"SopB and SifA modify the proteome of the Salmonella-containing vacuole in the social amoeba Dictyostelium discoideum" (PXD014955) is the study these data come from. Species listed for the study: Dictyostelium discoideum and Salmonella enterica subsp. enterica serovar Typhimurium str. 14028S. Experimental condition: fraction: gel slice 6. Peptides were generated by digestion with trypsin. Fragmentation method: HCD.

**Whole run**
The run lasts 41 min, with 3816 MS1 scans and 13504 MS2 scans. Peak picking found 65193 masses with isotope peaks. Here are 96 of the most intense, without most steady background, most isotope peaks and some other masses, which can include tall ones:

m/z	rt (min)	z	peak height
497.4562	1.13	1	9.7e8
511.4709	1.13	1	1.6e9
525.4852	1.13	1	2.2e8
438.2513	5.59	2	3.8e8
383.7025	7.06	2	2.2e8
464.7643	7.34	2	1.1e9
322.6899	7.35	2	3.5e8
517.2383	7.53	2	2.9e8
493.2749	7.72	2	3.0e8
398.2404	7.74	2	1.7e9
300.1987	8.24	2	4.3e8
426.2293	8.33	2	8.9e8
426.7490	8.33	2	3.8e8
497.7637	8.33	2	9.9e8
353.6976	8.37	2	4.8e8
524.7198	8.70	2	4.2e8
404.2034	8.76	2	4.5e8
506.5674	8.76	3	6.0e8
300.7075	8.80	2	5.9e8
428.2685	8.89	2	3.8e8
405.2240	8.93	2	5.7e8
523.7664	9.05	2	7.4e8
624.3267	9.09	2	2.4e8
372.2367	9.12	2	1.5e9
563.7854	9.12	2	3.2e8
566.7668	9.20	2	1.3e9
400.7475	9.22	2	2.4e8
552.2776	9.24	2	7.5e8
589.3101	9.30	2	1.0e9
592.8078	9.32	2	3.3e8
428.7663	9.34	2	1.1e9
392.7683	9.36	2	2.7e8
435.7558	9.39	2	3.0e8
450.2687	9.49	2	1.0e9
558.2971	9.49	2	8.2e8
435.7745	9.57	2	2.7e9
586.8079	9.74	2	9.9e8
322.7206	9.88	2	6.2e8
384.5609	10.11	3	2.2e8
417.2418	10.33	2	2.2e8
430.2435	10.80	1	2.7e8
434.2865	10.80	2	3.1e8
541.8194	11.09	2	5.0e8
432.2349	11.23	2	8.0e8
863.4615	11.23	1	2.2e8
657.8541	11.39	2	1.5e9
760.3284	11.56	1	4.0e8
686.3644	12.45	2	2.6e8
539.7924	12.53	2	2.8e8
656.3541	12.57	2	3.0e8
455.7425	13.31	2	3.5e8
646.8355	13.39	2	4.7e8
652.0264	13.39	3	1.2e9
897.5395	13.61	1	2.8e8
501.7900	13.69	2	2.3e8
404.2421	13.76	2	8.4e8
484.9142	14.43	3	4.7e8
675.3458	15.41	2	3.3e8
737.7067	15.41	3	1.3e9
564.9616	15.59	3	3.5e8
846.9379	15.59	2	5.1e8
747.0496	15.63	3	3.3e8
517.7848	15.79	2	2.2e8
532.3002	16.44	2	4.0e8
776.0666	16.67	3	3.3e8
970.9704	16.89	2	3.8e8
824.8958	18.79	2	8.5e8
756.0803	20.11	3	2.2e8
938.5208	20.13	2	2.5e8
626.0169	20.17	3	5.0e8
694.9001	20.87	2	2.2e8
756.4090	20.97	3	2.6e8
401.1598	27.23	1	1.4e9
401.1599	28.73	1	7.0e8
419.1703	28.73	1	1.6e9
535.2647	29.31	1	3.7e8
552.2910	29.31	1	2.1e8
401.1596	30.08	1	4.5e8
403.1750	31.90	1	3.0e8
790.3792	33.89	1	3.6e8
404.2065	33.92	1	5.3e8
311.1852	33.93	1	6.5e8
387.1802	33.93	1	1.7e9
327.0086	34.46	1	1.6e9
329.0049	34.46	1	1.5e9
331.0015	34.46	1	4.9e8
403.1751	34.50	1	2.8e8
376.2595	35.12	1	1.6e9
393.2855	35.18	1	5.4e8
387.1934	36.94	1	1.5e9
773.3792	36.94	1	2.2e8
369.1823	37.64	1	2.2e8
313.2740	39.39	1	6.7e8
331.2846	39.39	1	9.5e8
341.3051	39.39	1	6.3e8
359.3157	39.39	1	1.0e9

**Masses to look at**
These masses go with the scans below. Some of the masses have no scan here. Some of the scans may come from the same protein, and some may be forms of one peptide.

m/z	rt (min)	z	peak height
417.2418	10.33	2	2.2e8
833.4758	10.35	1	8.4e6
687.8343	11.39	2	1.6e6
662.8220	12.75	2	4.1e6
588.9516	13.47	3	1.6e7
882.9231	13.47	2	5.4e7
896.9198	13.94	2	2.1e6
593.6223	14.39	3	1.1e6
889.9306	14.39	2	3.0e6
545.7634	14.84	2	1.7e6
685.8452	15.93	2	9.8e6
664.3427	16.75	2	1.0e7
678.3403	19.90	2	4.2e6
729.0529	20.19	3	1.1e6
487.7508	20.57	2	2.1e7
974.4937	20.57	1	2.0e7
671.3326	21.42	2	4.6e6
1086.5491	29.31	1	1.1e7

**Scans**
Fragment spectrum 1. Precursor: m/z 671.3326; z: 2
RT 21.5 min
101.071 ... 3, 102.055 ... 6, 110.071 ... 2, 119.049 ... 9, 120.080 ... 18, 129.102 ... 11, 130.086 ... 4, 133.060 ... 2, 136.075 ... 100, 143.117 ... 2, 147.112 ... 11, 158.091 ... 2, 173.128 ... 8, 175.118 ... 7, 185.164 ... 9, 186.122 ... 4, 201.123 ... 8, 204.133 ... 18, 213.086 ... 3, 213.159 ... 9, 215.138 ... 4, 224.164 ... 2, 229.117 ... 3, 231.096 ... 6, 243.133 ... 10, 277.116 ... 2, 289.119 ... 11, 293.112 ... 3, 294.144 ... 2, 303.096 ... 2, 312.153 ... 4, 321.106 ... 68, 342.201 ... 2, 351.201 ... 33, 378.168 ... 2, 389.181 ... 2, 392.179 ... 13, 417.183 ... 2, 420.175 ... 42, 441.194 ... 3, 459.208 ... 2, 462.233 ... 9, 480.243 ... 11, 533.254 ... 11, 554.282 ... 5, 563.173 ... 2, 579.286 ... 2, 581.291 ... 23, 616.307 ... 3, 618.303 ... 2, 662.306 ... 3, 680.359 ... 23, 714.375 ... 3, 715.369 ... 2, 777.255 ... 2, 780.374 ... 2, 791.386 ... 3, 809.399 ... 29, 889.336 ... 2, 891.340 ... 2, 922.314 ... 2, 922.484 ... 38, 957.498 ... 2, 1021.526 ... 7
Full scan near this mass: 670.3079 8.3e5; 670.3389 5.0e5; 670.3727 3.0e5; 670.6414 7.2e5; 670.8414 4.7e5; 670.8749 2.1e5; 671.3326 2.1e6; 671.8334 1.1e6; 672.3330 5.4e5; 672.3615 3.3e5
Top hit: [+27.9949]-EYVLEVTEFGK [highly likely, 90%]
Peak labels: 102.055 immonium E, 120.080 immonium F, 129.102 y1-H2O, 130.086 y1-NH3, 136.075 immonium Y, 147.112 y1, 173.128 internal VT-CO, 185.164 internal VL-CO, 186.122 y2-H2O, 201.123 internal VT, 204.133 y2, 213.086 internal TE-H2O, 213.159 internal VL, 215.138 internal LE-CO, 229.117 internal EV, 231.096 internal TE, 243.133 internal LE, 277.116 internal EF, 293.112 a2, 303.096 b2-H2O, 321.106 b2, 342.201 internal VLE, 351.201 y3, 392.179 a3, 420.175 b3, 459.208 internal EVTE, 462.233 y4-H2O, 480.243 y4, 533.254 b4, 581.291 y5, 662.306 b5, 680.359 y6, 791.386 y7-H2O, 809.399 y7, 922.484 y8

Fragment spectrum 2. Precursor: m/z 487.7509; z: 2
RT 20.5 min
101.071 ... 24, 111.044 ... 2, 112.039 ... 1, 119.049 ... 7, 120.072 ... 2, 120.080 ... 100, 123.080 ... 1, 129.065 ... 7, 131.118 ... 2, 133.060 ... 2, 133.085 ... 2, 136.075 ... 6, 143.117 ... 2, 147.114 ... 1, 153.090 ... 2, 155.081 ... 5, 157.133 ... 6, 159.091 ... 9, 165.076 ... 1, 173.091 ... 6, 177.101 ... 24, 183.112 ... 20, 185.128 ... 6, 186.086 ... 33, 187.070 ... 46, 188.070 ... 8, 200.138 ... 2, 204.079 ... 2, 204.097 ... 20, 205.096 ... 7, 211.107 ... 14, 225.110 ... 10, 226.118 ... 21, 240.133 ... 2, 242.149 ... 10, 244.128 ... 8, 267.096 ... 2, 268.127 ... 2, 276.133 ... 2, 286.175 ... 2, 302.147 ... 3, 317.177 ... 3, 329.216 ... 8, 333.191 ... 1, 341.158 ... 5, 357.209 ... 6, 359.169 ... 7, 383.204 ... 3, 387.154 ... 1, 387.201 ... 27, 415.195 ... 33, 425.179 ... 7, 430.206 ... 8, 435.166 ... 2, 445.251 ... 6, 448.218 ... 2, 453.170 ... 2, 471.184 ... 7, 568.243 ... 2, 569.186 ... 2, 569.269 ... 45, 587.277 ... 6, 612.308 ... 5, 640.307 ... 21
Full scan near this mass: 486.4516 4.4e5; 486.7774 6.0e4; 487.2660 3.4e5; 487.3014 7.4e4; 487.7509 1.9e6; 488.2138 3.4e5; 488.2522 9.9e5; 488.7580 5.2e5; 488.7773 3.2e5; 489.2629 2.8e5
Top hit: [-17.0265]-QVGFATAIQG [highly likely, 85%]; other [less likely, 15%]
Peak labels: 101.071 immonium Q, 112.039 b1, 120.080 immonium F, 155.081 internal AT-H2O, 157.133 internal AI-CO, 173.091 internal AT, 177.101 internal GF-CO, 183.112 a2, 185.128 internal AI, 186.086 y2-H2O, 187.070 y2-NH3, 204.097 y2, 205.096 internal GF, 211.107 b2, 226.118 internal ATA-H2O, 240.133 a3, 242.149 internal IQ, 244.128 internal ATA, 268.127 b3, 276.133 internal GFA, 286.175 internal TAI, 317.177 y3, 357.209 internal ATAI, 387.201 a4, 415.195 b4, 569.269 b6-H2O, 587.277 b6, 640.307 b7-H2O

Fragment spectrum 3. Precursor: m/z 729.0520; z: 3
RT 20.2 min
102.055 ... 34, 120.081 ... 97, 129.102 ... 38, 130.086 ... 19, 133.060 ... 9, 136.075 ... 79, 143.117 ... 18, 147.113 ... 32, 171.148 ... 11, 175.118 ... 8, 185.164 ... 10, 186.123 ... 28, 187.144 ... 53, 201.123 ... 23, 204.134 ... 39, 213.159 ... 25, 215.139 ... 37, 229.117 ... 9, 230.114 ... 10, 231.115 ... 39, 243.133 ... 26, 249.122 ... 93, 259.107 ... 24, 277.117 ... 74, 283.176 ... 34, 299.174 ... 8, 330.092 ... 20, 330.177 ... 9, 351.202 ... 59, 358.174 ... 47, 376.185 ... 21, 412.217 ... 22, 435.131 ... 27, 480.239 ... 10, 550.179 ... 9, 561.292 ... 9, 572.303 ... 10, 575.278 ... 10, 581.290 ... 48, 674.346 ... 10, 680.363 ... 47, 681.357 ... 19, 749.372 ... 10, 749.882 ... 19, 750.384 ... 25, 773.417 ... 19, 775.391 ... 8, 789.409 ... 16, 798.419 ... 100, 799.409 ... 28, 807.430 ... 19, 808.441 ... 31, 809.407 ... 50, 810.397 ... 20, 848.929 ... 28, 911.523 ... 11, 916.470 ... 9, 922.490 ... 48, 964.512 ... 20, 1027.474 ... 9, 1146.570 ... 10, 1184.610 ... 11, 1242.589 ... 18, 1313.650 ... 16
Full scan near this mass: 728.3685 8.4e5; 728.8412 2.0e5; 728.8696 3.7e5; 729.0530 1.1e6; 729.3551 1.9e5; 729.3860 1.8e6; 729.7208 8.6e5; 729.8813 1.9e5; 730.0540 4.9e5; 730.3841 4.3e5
Compared with scan 1, the neutral mass is about 843.48 Da heavier. The peaks in common include that scan's y1, y2, y3, y4, y5, y6, y7 and y8.
Top hit: EFVLTPK[+57.0215]EYVLEVTEFGK [more likely than not, 65%]; EFVLTPKE[+57.0215]YVLEVTEFGK [less likely, 20%]
The peaks do not settle the modification site.
Peak labels for the leading candidate: 102.055 a1, 120.081 immonium F, 129.102 y1-H2O, 130.086 y1-NH3, 136.075 immonium Y, 147.113 y1, 185.164 internal VL-CO, 186.123 y2-H2O, 187.144 internal LT-CO, 201.123 internal VT, 204.134 y2, 213.159 internal VL, 215.139 internal LT, 229.117 internal EV, 243.133 internal LE, 249.122 a2, 259.107 b2-H2O, 277.117 b2, 283.176 internal PK[+57.0215], 351.202 y3, 358.174 b3-H2O, 376.185 b3, 412.217 internal PK[+57.0215]E, 480.239 y4, 572.303 b5-H2O, 575.278 internal PK[+57.0215]EY, 581.290 y5, 674.346 internal PK[+57.0215]EYV, 680.363 y6, 749.882 y12 2+, 750.384 y12 2+ M+1, 789.409 y13-H2O 2+, 798.419 y13 2+, 809.407 y7, 848.929 y14 2+, 922.490 y8, 1146.570 b9-H2O, 1184.610 y10, 1313.650 y11

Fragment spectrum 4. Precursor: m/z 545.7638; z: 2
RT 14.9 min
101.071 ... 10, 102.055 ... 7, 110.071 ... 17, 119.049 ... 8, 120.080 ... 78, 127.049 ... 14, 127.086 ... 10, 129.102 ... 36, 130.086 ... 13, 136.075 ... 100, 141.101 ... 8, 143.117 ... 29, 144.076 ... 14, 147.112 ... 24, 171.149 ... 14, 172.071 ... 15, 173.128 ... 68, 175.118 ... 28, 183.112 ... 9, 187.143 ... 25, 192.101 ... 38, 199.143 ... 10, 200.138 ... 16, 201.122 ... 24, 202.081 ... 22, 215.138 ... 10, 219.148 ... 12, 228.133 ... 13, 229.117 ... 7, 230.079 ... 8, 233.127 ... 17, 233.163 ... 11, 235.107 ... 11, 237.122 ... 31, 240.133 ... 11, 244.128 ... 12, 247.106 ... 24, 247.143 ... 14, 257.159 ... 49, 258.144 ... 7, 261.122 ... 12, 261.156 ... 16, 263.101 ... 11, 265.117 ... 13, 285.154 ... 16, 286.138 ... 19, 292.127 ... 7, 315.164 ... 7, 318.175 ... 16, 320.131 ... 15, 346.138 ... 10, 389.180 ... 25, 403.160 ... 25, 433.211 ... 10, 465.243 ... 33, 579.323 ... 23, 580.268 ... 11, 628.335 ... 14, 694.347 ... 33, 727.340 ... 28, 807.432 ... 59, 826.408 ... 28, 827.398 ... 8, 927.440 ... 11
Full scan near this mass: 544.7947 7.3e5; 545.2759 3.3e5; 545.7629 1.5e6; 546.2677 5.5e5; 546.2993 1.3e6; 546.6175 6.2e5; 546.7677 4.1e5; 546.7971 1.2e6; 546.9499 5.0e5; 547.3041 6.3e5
Top hit: YTVFDFGNK [almost certain, 99%]
Peak labels: 120.080 immonium F, 129.102 y1-H2O, 130.086 y1-NH3, 136.075 immonium Y, 147.112 y1, 233.127 y4 2+, 237.122 a2, 244.128 y2-NH3, 247.106 b2-H2O, 261.156 y2, 265.117 b2, 318.175 y3, 465.243 y4, 580.268 y5, 727.340 y6, 826.408 y7, 927.440 y8

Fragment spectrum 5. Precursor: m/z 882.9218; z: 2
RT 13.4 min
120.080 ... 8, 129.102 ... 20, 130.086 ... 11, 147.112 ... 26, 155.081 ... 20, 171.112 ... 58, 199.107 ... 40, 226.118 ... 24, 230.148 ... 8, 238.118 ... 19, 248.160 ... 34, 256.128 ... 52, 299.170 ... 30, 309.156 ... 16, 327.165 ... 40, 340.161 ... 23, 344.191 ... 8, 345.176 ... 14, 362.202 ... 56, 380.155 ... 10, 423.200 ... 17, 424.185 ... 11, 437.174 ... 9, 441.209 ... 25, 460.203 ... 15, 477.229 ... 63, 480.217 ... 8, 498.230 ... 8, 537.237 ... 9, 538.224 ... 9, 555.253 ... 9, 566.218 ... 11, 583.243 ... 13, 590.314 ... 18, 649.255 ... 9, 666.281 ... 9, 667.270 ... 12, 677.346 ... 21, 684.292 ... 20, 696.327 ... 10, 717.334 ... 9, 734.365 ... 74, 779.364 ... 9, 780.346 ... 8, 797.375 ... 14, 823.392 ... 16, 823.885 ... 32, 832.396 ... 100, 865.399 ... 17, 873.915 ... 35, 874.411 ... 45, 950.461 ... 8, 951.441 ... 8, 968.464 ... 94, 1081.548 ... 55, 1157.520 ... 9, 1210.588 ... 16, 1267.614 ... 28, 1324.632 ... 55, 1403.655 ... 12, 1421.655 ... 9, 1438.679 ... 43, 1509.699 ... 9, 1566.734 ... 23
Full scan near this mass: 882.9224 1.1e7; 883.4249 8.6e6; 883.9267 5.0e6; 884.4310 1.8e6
Top hit: TPGANGGELSFGSIDNTK [almost certain, 99%]
Peak labels: 120.080 immonium F, 129.102 y1-H2O, 130.086 y1-NH3, 147.112 y1, 155.081 internal PG, 171.112 a2, 199.107 b2, 226.118 internal PGA, 230.148 y2-H2O, 238.118 b3-H2O, 248.160 y2, 256.128 b3, 299.170 a4, 309.156 b4-H2O, 327.165 b4, 340.161 internal PGAN, 344.191 y3-H2O, 345.176 y3-NH3, 362.202 y3, 423.200 b5-H2O, 424.185 b5-NH3, 441.209 b5, 460.203 y4-NH3, 477.229 y4, 480.217 b6-H2O, 498.230 b6, 537.237 b7-H2O, 538.224 b7-NH3, 555.253 b7, 590.314 y5, 666.281 b8-H2O, 667.270 b8-NH3, 677.346 y6, 684.292 b8, 717.334 y7-NH3, 734.365 y7, 779.364 b9-H2O, 780.346 b9-NH3, 797.375 b9, 823.392 y17-H2O 2+, 823.885 y17-NH3 2+, 832.396 y17 2+, 873.915 parent-H2O 2+, 874.411 parent-NH3 2+, 950.461 y9-H2O, 951.441 y9-NH3, 968.464 y9, 1081.548 y10, 1157.520 b13-H2O, 1210.588 y11, 1267.614 y12, 1324.632 y13, 1421.655 y14-NH3, 1438.679 y14, 1566.734 y16

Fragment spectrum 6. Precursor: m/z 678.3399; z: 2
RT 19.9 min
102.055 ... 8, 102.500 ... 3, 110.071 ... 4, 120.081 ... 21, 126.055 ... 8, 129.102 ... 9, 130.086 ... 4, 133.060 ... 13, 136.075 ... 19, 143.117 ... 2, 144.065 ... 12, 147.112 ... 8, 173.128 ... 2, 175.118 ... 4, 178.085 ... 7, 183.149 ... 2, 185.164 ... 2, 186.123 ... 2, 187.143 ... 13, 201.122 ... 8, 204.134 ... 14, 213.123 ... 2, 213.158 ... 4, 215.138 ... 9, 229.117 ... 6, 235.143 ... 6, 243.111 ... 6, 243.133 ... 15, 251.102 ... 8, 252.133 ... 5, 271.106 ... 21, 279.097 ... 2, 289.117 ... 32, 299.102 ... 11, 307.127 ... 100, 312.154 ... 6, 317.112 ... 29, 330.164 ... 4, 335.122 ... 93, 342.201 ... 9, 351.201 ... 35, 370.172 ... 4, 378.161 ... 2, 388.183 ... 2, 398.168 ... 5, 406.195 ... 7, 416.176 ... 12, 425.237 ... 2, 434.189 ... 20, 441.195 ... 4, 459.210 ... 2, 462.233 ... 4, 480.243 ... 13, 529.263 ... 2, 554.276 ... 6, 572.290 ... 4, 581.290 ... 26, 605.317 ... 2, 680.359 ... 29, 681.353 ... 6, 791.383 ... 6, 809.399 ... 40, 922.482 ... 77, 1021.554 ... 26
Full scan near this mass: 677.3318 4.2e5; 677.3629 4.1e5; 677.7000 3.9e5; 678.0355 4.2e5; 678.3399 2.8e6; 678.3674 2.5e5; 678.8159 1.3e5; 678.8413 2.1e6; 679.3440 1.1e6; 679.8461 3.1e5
Against scan 1, the neutral mass is about 14.01 Da heavier. The peaks in common include that scan's y1, y2, y3, y4, y5, y6, y7 and y8. Moved by the same mass: scan 1's b2 to 335.122, b3 to 434.189.
Top hit: [+42.0106]-EYVLEVTEFGK [more likely than not, 75%]; other [less likely, 25%]
Peak labels: 102.055 immonium E, 120.081 immonium F, 129.102 y1-H2O, 130.086 y1-NH3, 136.075 immonium Y, 144.065 a1, 147.112 y1, 173.128 internal VT-CO, 185.164 internal VL-CO, 186.123 y2-H2O, 201.122 internal VT, 204.134 y2, 213.158 internal VL, 215.138 internal LE-CO, 229.117 internal EV, 243.133 internal LE, 307.127 a2, 312.154 internal EVT-H2O, 317.112 b2-H2O, 330.164 internal EVT, 335.122 b2, 342.201 internal VLE, 351.201 y3, 378.161 internal TEF, 406.195 a3, 416.176 b3-H2O, 434.189 b3, 459.210 internal EVTE, 462.233 y4-H2O, 480.243 y4, 529.263 b4-H2O, 581.290 y5, 680.359 y6, 791.383 y7-H2O, 809.399 y7, 922.482 y8, 1021.554 y9

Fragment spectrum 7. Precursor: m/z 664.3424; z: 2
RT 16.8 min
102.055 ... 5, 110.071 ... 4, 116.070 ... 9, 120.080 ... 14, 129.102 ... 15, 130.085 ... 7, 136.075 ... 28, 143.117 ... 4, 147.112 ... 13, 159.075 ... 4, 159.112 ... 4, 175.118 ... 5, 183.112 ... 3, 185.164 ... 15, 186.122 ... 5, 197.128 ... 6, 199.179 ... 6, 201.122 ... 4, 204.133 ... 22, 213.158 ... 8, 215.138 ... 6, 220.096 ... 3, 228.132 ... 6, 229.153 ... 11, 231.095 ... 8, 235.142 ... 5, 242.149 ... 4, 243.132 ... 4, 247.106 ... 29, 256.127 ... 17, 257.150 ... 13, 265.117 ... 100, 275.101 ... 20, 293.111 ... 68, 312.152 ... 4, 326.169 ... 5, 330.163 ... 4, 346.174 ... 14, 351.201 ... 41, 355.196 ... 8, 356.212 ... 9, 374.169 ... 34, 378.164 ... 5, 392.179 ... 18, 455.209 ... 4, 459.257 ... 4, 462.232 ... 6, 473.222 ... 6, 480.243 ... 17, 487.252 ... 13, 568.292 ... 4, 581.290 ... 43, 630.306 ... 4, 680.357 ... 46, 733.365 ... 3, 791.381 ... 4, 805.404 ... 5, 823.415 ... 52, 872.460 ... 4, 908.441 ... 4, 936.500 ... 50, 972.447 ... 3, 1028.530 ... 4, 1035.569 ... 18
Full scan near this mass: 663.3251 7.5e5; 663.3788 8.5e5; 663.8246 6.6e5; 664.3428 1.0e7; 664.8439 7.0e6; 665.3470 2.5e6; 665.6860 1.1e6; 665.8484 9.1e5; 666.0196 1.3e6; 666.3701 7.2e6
Compared with scan 1, the neutral mass is about 13.98 Da lighter. The peaks in common include scan 1's y1, y2, y3, y4, y5 and y6.
Top hit: EYVLE[+14.0157]VTEFGK [highly likely, 90%]
Peak labels: 102.055 a1, 120.080 immonium F, 129.102 y1-H2O, 130.085 y1-NH3, 136.075 immonium Y, 147.112 y1, 183.112 internal VT-H2O, 185.164 internal VL-CO, 186.122 y2-H2O, 201.122 internal VT, 204.133 y2, 213.158 internal VL, 215.138 internal E[+14.0157]V-CO, 229.153 internal LE[+14.0157]-CO, 231.095 internal TE, 243.132 internal E[+14.0157]V, 257.150 internal LE[+14.0157], 265.117 a2, 275.101 b2-H2O, 293.111 b2, 312.152 internal VTE-H2O, 330.163 internal VTE, 351.201 y3, 374.169 b3-H2O, 378.164 internal TEF, 392.179 b3, 462.232 y4-H2O, 473.222 internal E[+14.0157]VTE, 480.243 y4, 487.252 b4-H2O, 581.290 y5, 630.306 b5-H2O, 680.357 y6, 805.404 y7-H2O, 823.415 y7, 936.500 y8, 1035.569 y9

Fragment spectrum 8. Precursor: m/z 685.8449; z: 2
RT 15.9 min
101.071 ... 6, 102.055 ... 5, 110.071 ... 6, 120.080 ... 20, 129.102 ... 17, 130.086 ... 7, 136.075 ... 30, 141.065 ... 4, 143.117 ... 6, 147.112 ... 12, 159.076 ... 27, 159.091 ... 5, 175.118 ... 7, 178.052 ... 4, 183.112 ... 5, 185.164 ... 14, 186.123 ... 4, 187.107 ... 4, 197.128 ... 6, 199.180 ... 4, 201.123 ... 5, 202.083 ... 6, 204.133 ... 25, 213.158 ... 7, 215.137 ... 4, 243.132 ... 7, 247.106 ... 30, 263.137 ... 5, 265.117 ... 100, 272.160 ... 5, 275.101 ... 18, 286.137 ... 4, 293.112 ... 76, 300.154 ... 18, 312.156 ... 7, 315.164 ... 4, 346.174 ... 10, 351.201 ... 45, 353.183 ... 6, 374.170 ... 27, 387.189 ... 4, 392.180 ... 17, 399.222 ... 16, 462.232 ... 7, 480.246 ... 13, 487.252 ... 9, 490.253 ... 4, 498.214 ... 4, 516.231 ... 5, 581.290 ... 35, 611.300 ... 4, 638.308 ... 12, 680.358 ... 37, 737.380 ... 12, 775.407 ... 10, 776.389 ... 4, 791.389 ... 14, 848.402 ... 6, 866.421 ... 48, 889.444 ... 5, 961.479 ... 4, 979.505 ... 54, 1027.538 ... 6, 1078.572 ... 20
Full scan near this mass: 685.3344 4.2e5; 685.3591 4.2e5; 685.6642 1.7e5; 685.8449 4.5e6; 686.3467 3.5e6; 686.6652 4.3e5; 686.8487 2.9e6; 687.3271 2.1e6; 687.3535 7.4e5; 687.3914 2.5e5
Compared with scan 1, this peptide measures about 29.02 Da heavier. Recurring here: scan 1's y1, y2, y3, y4, y5 and y6.
Top hit: EYVLE[+57.0215]VTEFGK [more likely than not, 75%]; other [less likely, 25%]
Peak labels: 102.055 a1, 120.080 immonium F, 129.102 y1-H2O, 130.086 y1-NH3, 136.075 immonium Y, 147.112 y1, 183.112 internal VT-H2O, 185.164 internal VL-CO, 186.123 y2-H2O, 187.107 y2-NH3, 201.123 internal VT, 204.133 y2, 213.158 internal VL, 263.137 internal YV, 265.117 a2, 272.160 internal LE[+57.0215]-CO, 275.101 b2-H2O, 286.137 internal E[+57.0215]V, 293.112 b2, 300.154 internal LE[+57.0215], 351.201 y3, 374.170 b3-H2O, 387.189 internal E[+57.0215]VT, 392.180 b3, 399.222 internal VLE[+57.0215], 462.232 y4-H2O, 480.246 y4, 487.252 b4-H2O, 490.253 y8 2+, 516.231 internal E[+57.0215]VTE, 581.290 y5, 680.358 y6, 866.421 y7, 979.505 y8, 1078.572 y9

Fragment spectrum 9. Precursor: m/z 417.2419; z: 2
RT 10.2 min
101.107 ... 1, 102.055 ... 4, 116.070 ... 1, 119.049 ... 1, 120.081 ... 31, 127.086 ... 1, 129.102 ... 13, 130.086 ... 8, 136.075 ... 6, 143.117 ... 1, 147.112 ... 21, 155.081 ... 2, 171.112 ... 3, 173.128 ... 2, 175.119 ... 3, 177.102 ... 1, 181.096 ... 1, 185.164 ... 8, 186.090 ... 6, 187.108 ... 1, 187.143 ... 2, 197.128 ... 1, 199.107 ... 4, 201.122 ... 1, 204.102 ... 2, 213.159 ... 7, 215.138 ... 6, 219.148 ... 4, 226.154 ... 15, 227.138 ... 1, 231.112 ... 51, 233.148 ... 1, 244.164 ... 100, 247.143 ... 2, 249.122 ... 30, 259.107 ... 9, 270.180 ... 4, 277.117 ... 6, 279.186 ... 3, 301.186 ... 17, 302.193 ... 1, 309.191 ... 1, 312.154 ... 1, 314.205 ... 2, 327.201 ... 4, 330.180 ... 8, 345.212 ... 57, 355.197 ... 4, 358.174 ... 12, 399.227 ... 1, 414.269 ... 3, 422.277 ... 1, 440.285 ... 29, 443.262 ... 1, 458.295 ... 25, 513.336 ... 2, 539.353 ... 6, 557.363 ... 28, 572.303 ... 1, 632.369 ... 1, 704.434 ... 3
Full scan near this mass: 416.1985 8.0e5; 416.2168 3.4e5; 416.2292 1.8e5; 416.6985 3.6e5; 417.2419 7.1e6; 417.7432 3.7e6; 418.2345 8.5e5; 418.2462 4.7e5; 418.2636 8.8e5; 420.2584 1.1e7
Top hit: EFVLTPK [almost certain, 99%]
Peak labels: 101.107 immonium K, 102.055 a1, 120.081 immonium F, 129.102 y1-H2O, 130.086 y1-NH3, 147.112 y1, 171.112 internal TP-CO, 181.096 internal TP-H2O, 185.164 internal VL-CO, 187.143 internal LT-CO, 197.128 internal LT-H2O, 199.107 internal TP, 213.159 internal VL, 215.138 internal LT, 219.148 internal FV-CO, 226.154 y2-H2O, 227.138 y2-NH3, 244.164 y2, 247.143 internal FV, 249.122 a2, 259.107 b2-H2O, 270.180 y5-H2O 2+, 277.117 b2, 279.186 y5 2+, 314.205 internal VLT, 327.201 y3-H2O, 345.212 y3, 358.174 b3-H2O, 440.285 y4-H2O, 458.295 y4, 539.353 y5-H2O, 557.363 y5, 572.303 b5-H2O, 704.434 y6

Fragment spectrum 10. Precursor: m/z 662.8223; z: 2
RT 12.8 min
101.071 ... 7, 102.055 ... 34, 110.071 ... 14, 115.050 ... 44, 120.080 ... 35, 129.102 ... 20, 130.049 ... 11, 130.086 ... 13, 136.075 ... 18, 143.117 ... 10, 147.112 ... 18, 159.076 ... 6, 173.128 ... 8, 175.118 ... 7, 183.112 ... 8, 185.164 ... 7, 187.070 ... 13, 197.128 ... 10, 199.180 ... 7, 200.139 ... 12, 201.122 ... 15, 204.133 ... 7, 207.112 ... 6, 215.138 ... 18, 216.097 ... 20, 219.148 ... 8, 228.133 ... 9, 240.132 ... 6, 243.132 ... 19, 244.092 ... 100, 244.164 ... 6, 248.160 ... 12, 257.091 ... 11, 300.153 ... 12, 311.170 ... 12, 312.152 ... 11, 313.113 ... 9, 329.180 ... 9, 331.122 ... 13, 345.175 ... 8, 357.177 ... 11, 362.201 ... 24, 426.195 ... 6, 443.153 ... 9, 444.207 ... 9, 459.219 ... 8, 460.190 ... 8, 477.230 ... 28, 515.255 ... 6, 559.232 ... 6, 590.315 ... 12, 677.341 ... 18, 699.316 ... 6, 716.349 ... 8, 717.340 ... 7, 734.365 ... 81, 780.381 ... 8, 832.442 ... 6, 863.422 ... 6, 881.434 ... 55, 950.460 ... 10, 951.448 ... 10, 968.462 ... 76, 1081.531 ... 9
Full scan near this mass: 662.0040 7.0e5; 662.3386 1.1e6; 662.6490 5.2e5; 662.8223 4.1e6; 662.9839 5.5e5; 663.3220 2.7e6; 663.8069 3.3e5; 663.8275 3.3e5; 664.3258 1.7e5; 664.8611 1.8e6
Against scan 5, the neutral mass is about 440.20 Da lighter. Shared peaks include that scan's y1, y2, y3, y4, y5, y6, y7 and y9. Moved by the same mass: that scan's b7 to 115.050 (b2 here), b8 to 244.092 (b3 here), b9 to 357.177 (b4 here).
Top hit: GGELSFGSIDNTK [almost certain, 99%]
Peak labels: 102.055 immonium E, 115.050 b2, 120.080 immonium F, 129.102 y1-H2O, 130.086 y1-NH3, 147.112 y1, 159.076 internal GE-CO, 173.128 internal LS-CO, 183.112 internal LS-H2O, 187.070 internal GE, 201.122 internal LS, 215.138 internal EL-CO, 216.097 a3, 243.132 internal EL, 244.092 b3, 248.160 y2, 300.153 internal GEL, 313.113 internal DNT-H2O, 329.180 a4, 331.122 internal DNT, 345.175 y3-NH3, 357.177 b4, 362.201 y3, 426.195 b5-H2O, 444.207 b5, 459.219 y4-H2O, 477.230 y4, 590.315 y5, 677.341 y6, 716.349 y7-H2O, 717.340 y7-NH3, 734.365 y7, 863.422 y8-H2O, 881.434 y8, 950.460 y9-H2O, 951.448 y9-NH3, 968.462 y9

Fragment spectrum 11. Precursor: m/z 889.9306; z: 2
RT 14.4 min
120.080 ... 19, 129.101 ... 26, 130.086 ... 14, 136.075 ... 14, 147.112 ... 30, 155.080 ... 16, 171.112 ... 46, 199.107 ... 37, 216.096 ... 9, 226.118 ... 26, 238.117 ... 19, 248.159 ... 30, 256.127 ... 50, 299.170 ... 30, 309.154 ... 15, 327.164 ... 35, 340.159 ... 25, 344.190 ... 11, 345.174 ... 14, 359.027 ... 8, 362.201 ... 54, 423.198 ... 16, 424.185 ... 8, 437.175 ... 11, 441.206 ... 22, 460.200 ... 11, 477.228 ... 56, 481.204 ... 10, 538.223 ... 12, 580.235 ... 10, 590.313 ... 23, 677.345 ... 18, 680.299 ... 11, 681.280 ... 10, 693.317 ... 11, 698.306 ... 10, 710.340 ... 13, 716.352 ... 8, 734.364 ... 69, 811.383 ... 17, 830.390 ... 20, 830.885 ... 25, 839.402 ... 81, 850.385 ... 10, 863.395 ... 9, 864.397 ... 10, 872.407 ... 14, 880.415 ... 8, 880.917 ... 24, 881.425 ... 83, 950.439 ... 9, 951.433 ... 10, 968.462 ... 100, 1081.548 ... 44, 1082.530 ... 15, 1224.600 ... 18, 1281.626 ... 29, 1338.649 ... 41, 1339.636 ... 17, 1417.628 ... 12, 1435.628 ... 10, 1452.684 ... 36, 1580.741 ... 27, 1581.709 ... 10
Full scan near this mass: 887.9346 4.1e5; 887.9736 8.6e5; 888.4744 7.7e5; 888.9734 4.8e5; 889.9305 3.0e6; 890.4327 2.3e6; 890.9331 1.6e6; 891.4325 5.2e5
Relative to scan 5, this peptide measures about 14.02 Da heavier. Recurring here: that scan's y2, y3, y4, y5, y6, y7, y9 and y10. Moved by the same mass: scan 5's b8 to 698.306, b9 to 811.383, y11 to 1224.600, y12 to 1281.626, y13 to 1338.649.
Top hit: TPGANGGE[+14.0157]LSFGSIDNTK [highly likely, 90%]
Peak labels: 120.080 immonium F, 129.101 y1-H2O, 130.086 y1-NH3, 147.112 y1, 155.080 internal PG, 171.112 a2, 199.107 b2, 216.096 internal NT, 226.118 internal PGA, 238.117 b3-H2O, 248.159 y2, 256.127 b3, 299.170 a4, 309.154 b4-H2O, 327.164 b4, 340.159 internal PGAN, 344.190 y3-H2O, 345.174 y3-NH3, 362.201 y3, 423.198 b5-H2O, 441.206 b5, 460.200 y4-NH3, 477.228 y4, 481.204 b6-NH3, 538.223 b7-NH3, 590.313 y5, 677.345 y6, 680.299 b8-H2O, 681.280 b8-NH3, 698.306 b8, 716.352 y7-H2O, 734.364 y7, 811.383 b9, 830.390 y17-H2O 2+, 830.885 y17-NH3 2+, 839.402 y17 2+, 864.397 y8-NH3, 880.415 b10-H2O, 880.917 parent-H2O 2+, 881.425 y8, 951.433 y9-NH3, 968.462 y9, 1081.548 y10, 1224.600 y11, 1281.626 y12, 1338.649 y13, 1452.684 y14, 1580.741 y16

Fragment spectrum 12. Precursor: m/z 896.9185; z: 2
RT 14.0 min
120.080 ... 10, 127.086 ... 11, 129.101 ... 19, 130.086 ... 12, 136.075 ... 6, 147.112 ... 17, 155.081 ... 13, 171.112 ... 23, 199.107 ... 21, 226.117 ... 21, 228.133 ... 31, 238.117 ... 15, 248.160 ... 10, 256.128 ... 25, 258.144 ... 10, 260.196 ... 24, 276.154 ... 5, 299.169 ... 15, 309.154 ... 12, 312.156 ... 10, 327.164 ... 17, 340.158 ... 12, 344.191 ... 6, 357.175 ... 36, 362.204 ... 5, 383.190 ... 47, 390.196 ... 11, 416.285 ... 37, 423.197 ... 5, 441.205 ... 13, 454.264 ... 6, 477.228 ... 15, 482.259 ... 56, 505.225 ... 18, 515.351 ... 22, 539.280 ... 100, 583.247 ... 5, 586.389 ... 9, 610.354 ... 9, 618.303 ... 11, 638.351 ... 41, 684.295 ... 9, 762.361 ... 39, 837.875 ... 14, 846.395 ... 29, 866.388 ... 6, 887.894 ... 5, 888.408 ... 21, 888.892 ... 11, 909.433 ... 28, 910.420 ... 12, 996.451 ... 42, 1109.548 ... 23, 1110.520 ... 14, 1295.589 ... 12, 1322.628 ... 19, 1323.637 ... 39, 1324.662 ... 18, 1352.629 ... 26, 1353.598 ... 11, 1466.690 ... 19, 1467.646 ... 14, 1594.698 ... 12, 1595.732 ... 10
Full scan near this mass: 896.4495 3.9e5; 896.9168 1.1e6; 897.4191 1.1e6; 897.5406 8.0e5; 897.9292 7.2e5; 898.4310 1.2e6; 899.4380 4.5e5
Relative to scan 5, this peptide measures about 27.99 Da heavier. Recurring here: scan 5's b2, b3, b4, b5, b8 and y1. Moved by the same mass: that scan's y2 to 276.154, y3 to 390.196, y4 to 505.225, y5 to 618.303, y7 to 762.361.
Top hit: TPGANGGELSFGSIDNT[+27.9949]K [more likely than not, 70%]; TPGANGGELSFGS[+27.9949]IDNTK [less likely, 15%]; other [less likely, 15%]
The peaks do not settle the modification site.
Peak labels for the leading candidate: 120.080 immonium F, 127.086 internal PG-CO, 129.101 y1-H2O, 130.086 y1-NH3, 147.112 y1, 155.081 internal PG, 171.112 a2, 199.107 b2, 226.117 internal PGA, 228.133 a3, 238.117 b3-H2O, 256.128 b3, 258.144 y2-H2O, 276.154 y2, 299.169 a4, 309.154 b4-H2O, 327.164 b4, 340.158 internal PGAN, 357.175 internal GGEL, 390.196 y3, 423.197 b5-H2O, 441.205 b5, 505.225 y4, 618.303 y5, 684.295 b8, 762.361 y7, 837.875 y17-NH3 2+, 846.395 y17 2+, 866.388 b10-H2O, 888.408 parent-NH3 2+, 909.433 y8, 996.451 y9, 1109.548 y10, 1295.589 y12, 1352.629 y13, 1466.690 y14

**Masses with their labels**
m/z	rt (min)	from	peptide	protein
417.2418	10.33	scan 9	EFVLTPK	ctsD
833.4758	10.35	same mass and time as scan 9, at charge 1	EFVLTPK	ctsD
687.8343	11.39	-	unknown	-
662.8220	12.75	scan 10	GGELSFGSIDNTK	ctsD
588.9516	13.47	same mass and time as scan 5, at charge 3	TPGANGGELSFGSIDNTK	ctsD
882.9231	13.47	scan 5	TPGANGGELSFGSIDNTK	ctsD
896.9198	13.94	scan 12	TPGANGGELSFGSIDNT[+27.9949]K (site uncertain)	ctsD
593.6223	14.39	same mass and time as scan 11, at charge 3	TPGANGGE[+14.0157]LSFGSIDNTK	ctsD
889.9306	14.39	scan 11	TPGANGGE[+14.0157]LSFGSIDNTK	ctsD
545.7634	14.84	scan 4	YTVFDFGNK	ctsD
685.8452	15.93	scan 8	EYVLE[+57.0215]VTEFGK (uncertain)	ctsD, if the peptide is right
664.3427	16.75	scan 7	EYVLE[+14.0157]VTEFGK	ctsD
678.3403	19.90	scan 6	[+42.0106]-EYVLEVTEFGK (uncertain)	ctsD, if the peptide is right
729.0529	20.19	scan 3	EFVLTPK[+57.0215]EYVLEVTEFGK (site uncertain)	ctsD
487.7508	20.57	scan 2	[-17.0265]-QVGFATAIQG	ctsD
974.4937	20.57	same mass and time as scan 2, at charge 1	[-17.0265]-QVGFATAIQG	ctsD
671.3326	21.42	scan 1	[+27.9949]-EYVLEVTEFGK	ctsD
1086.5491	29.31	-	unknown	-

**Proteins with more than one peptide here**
- Scans 1, 2, 3, 4, 5, 7, 9, 10, 11 and 12: 7 peptides of Cathepsin D (ctsD, O76856). These scans cover residues 209-226, 319-336 and 365-383 of its 383 residues. Scans 6 and 8 may belong here too.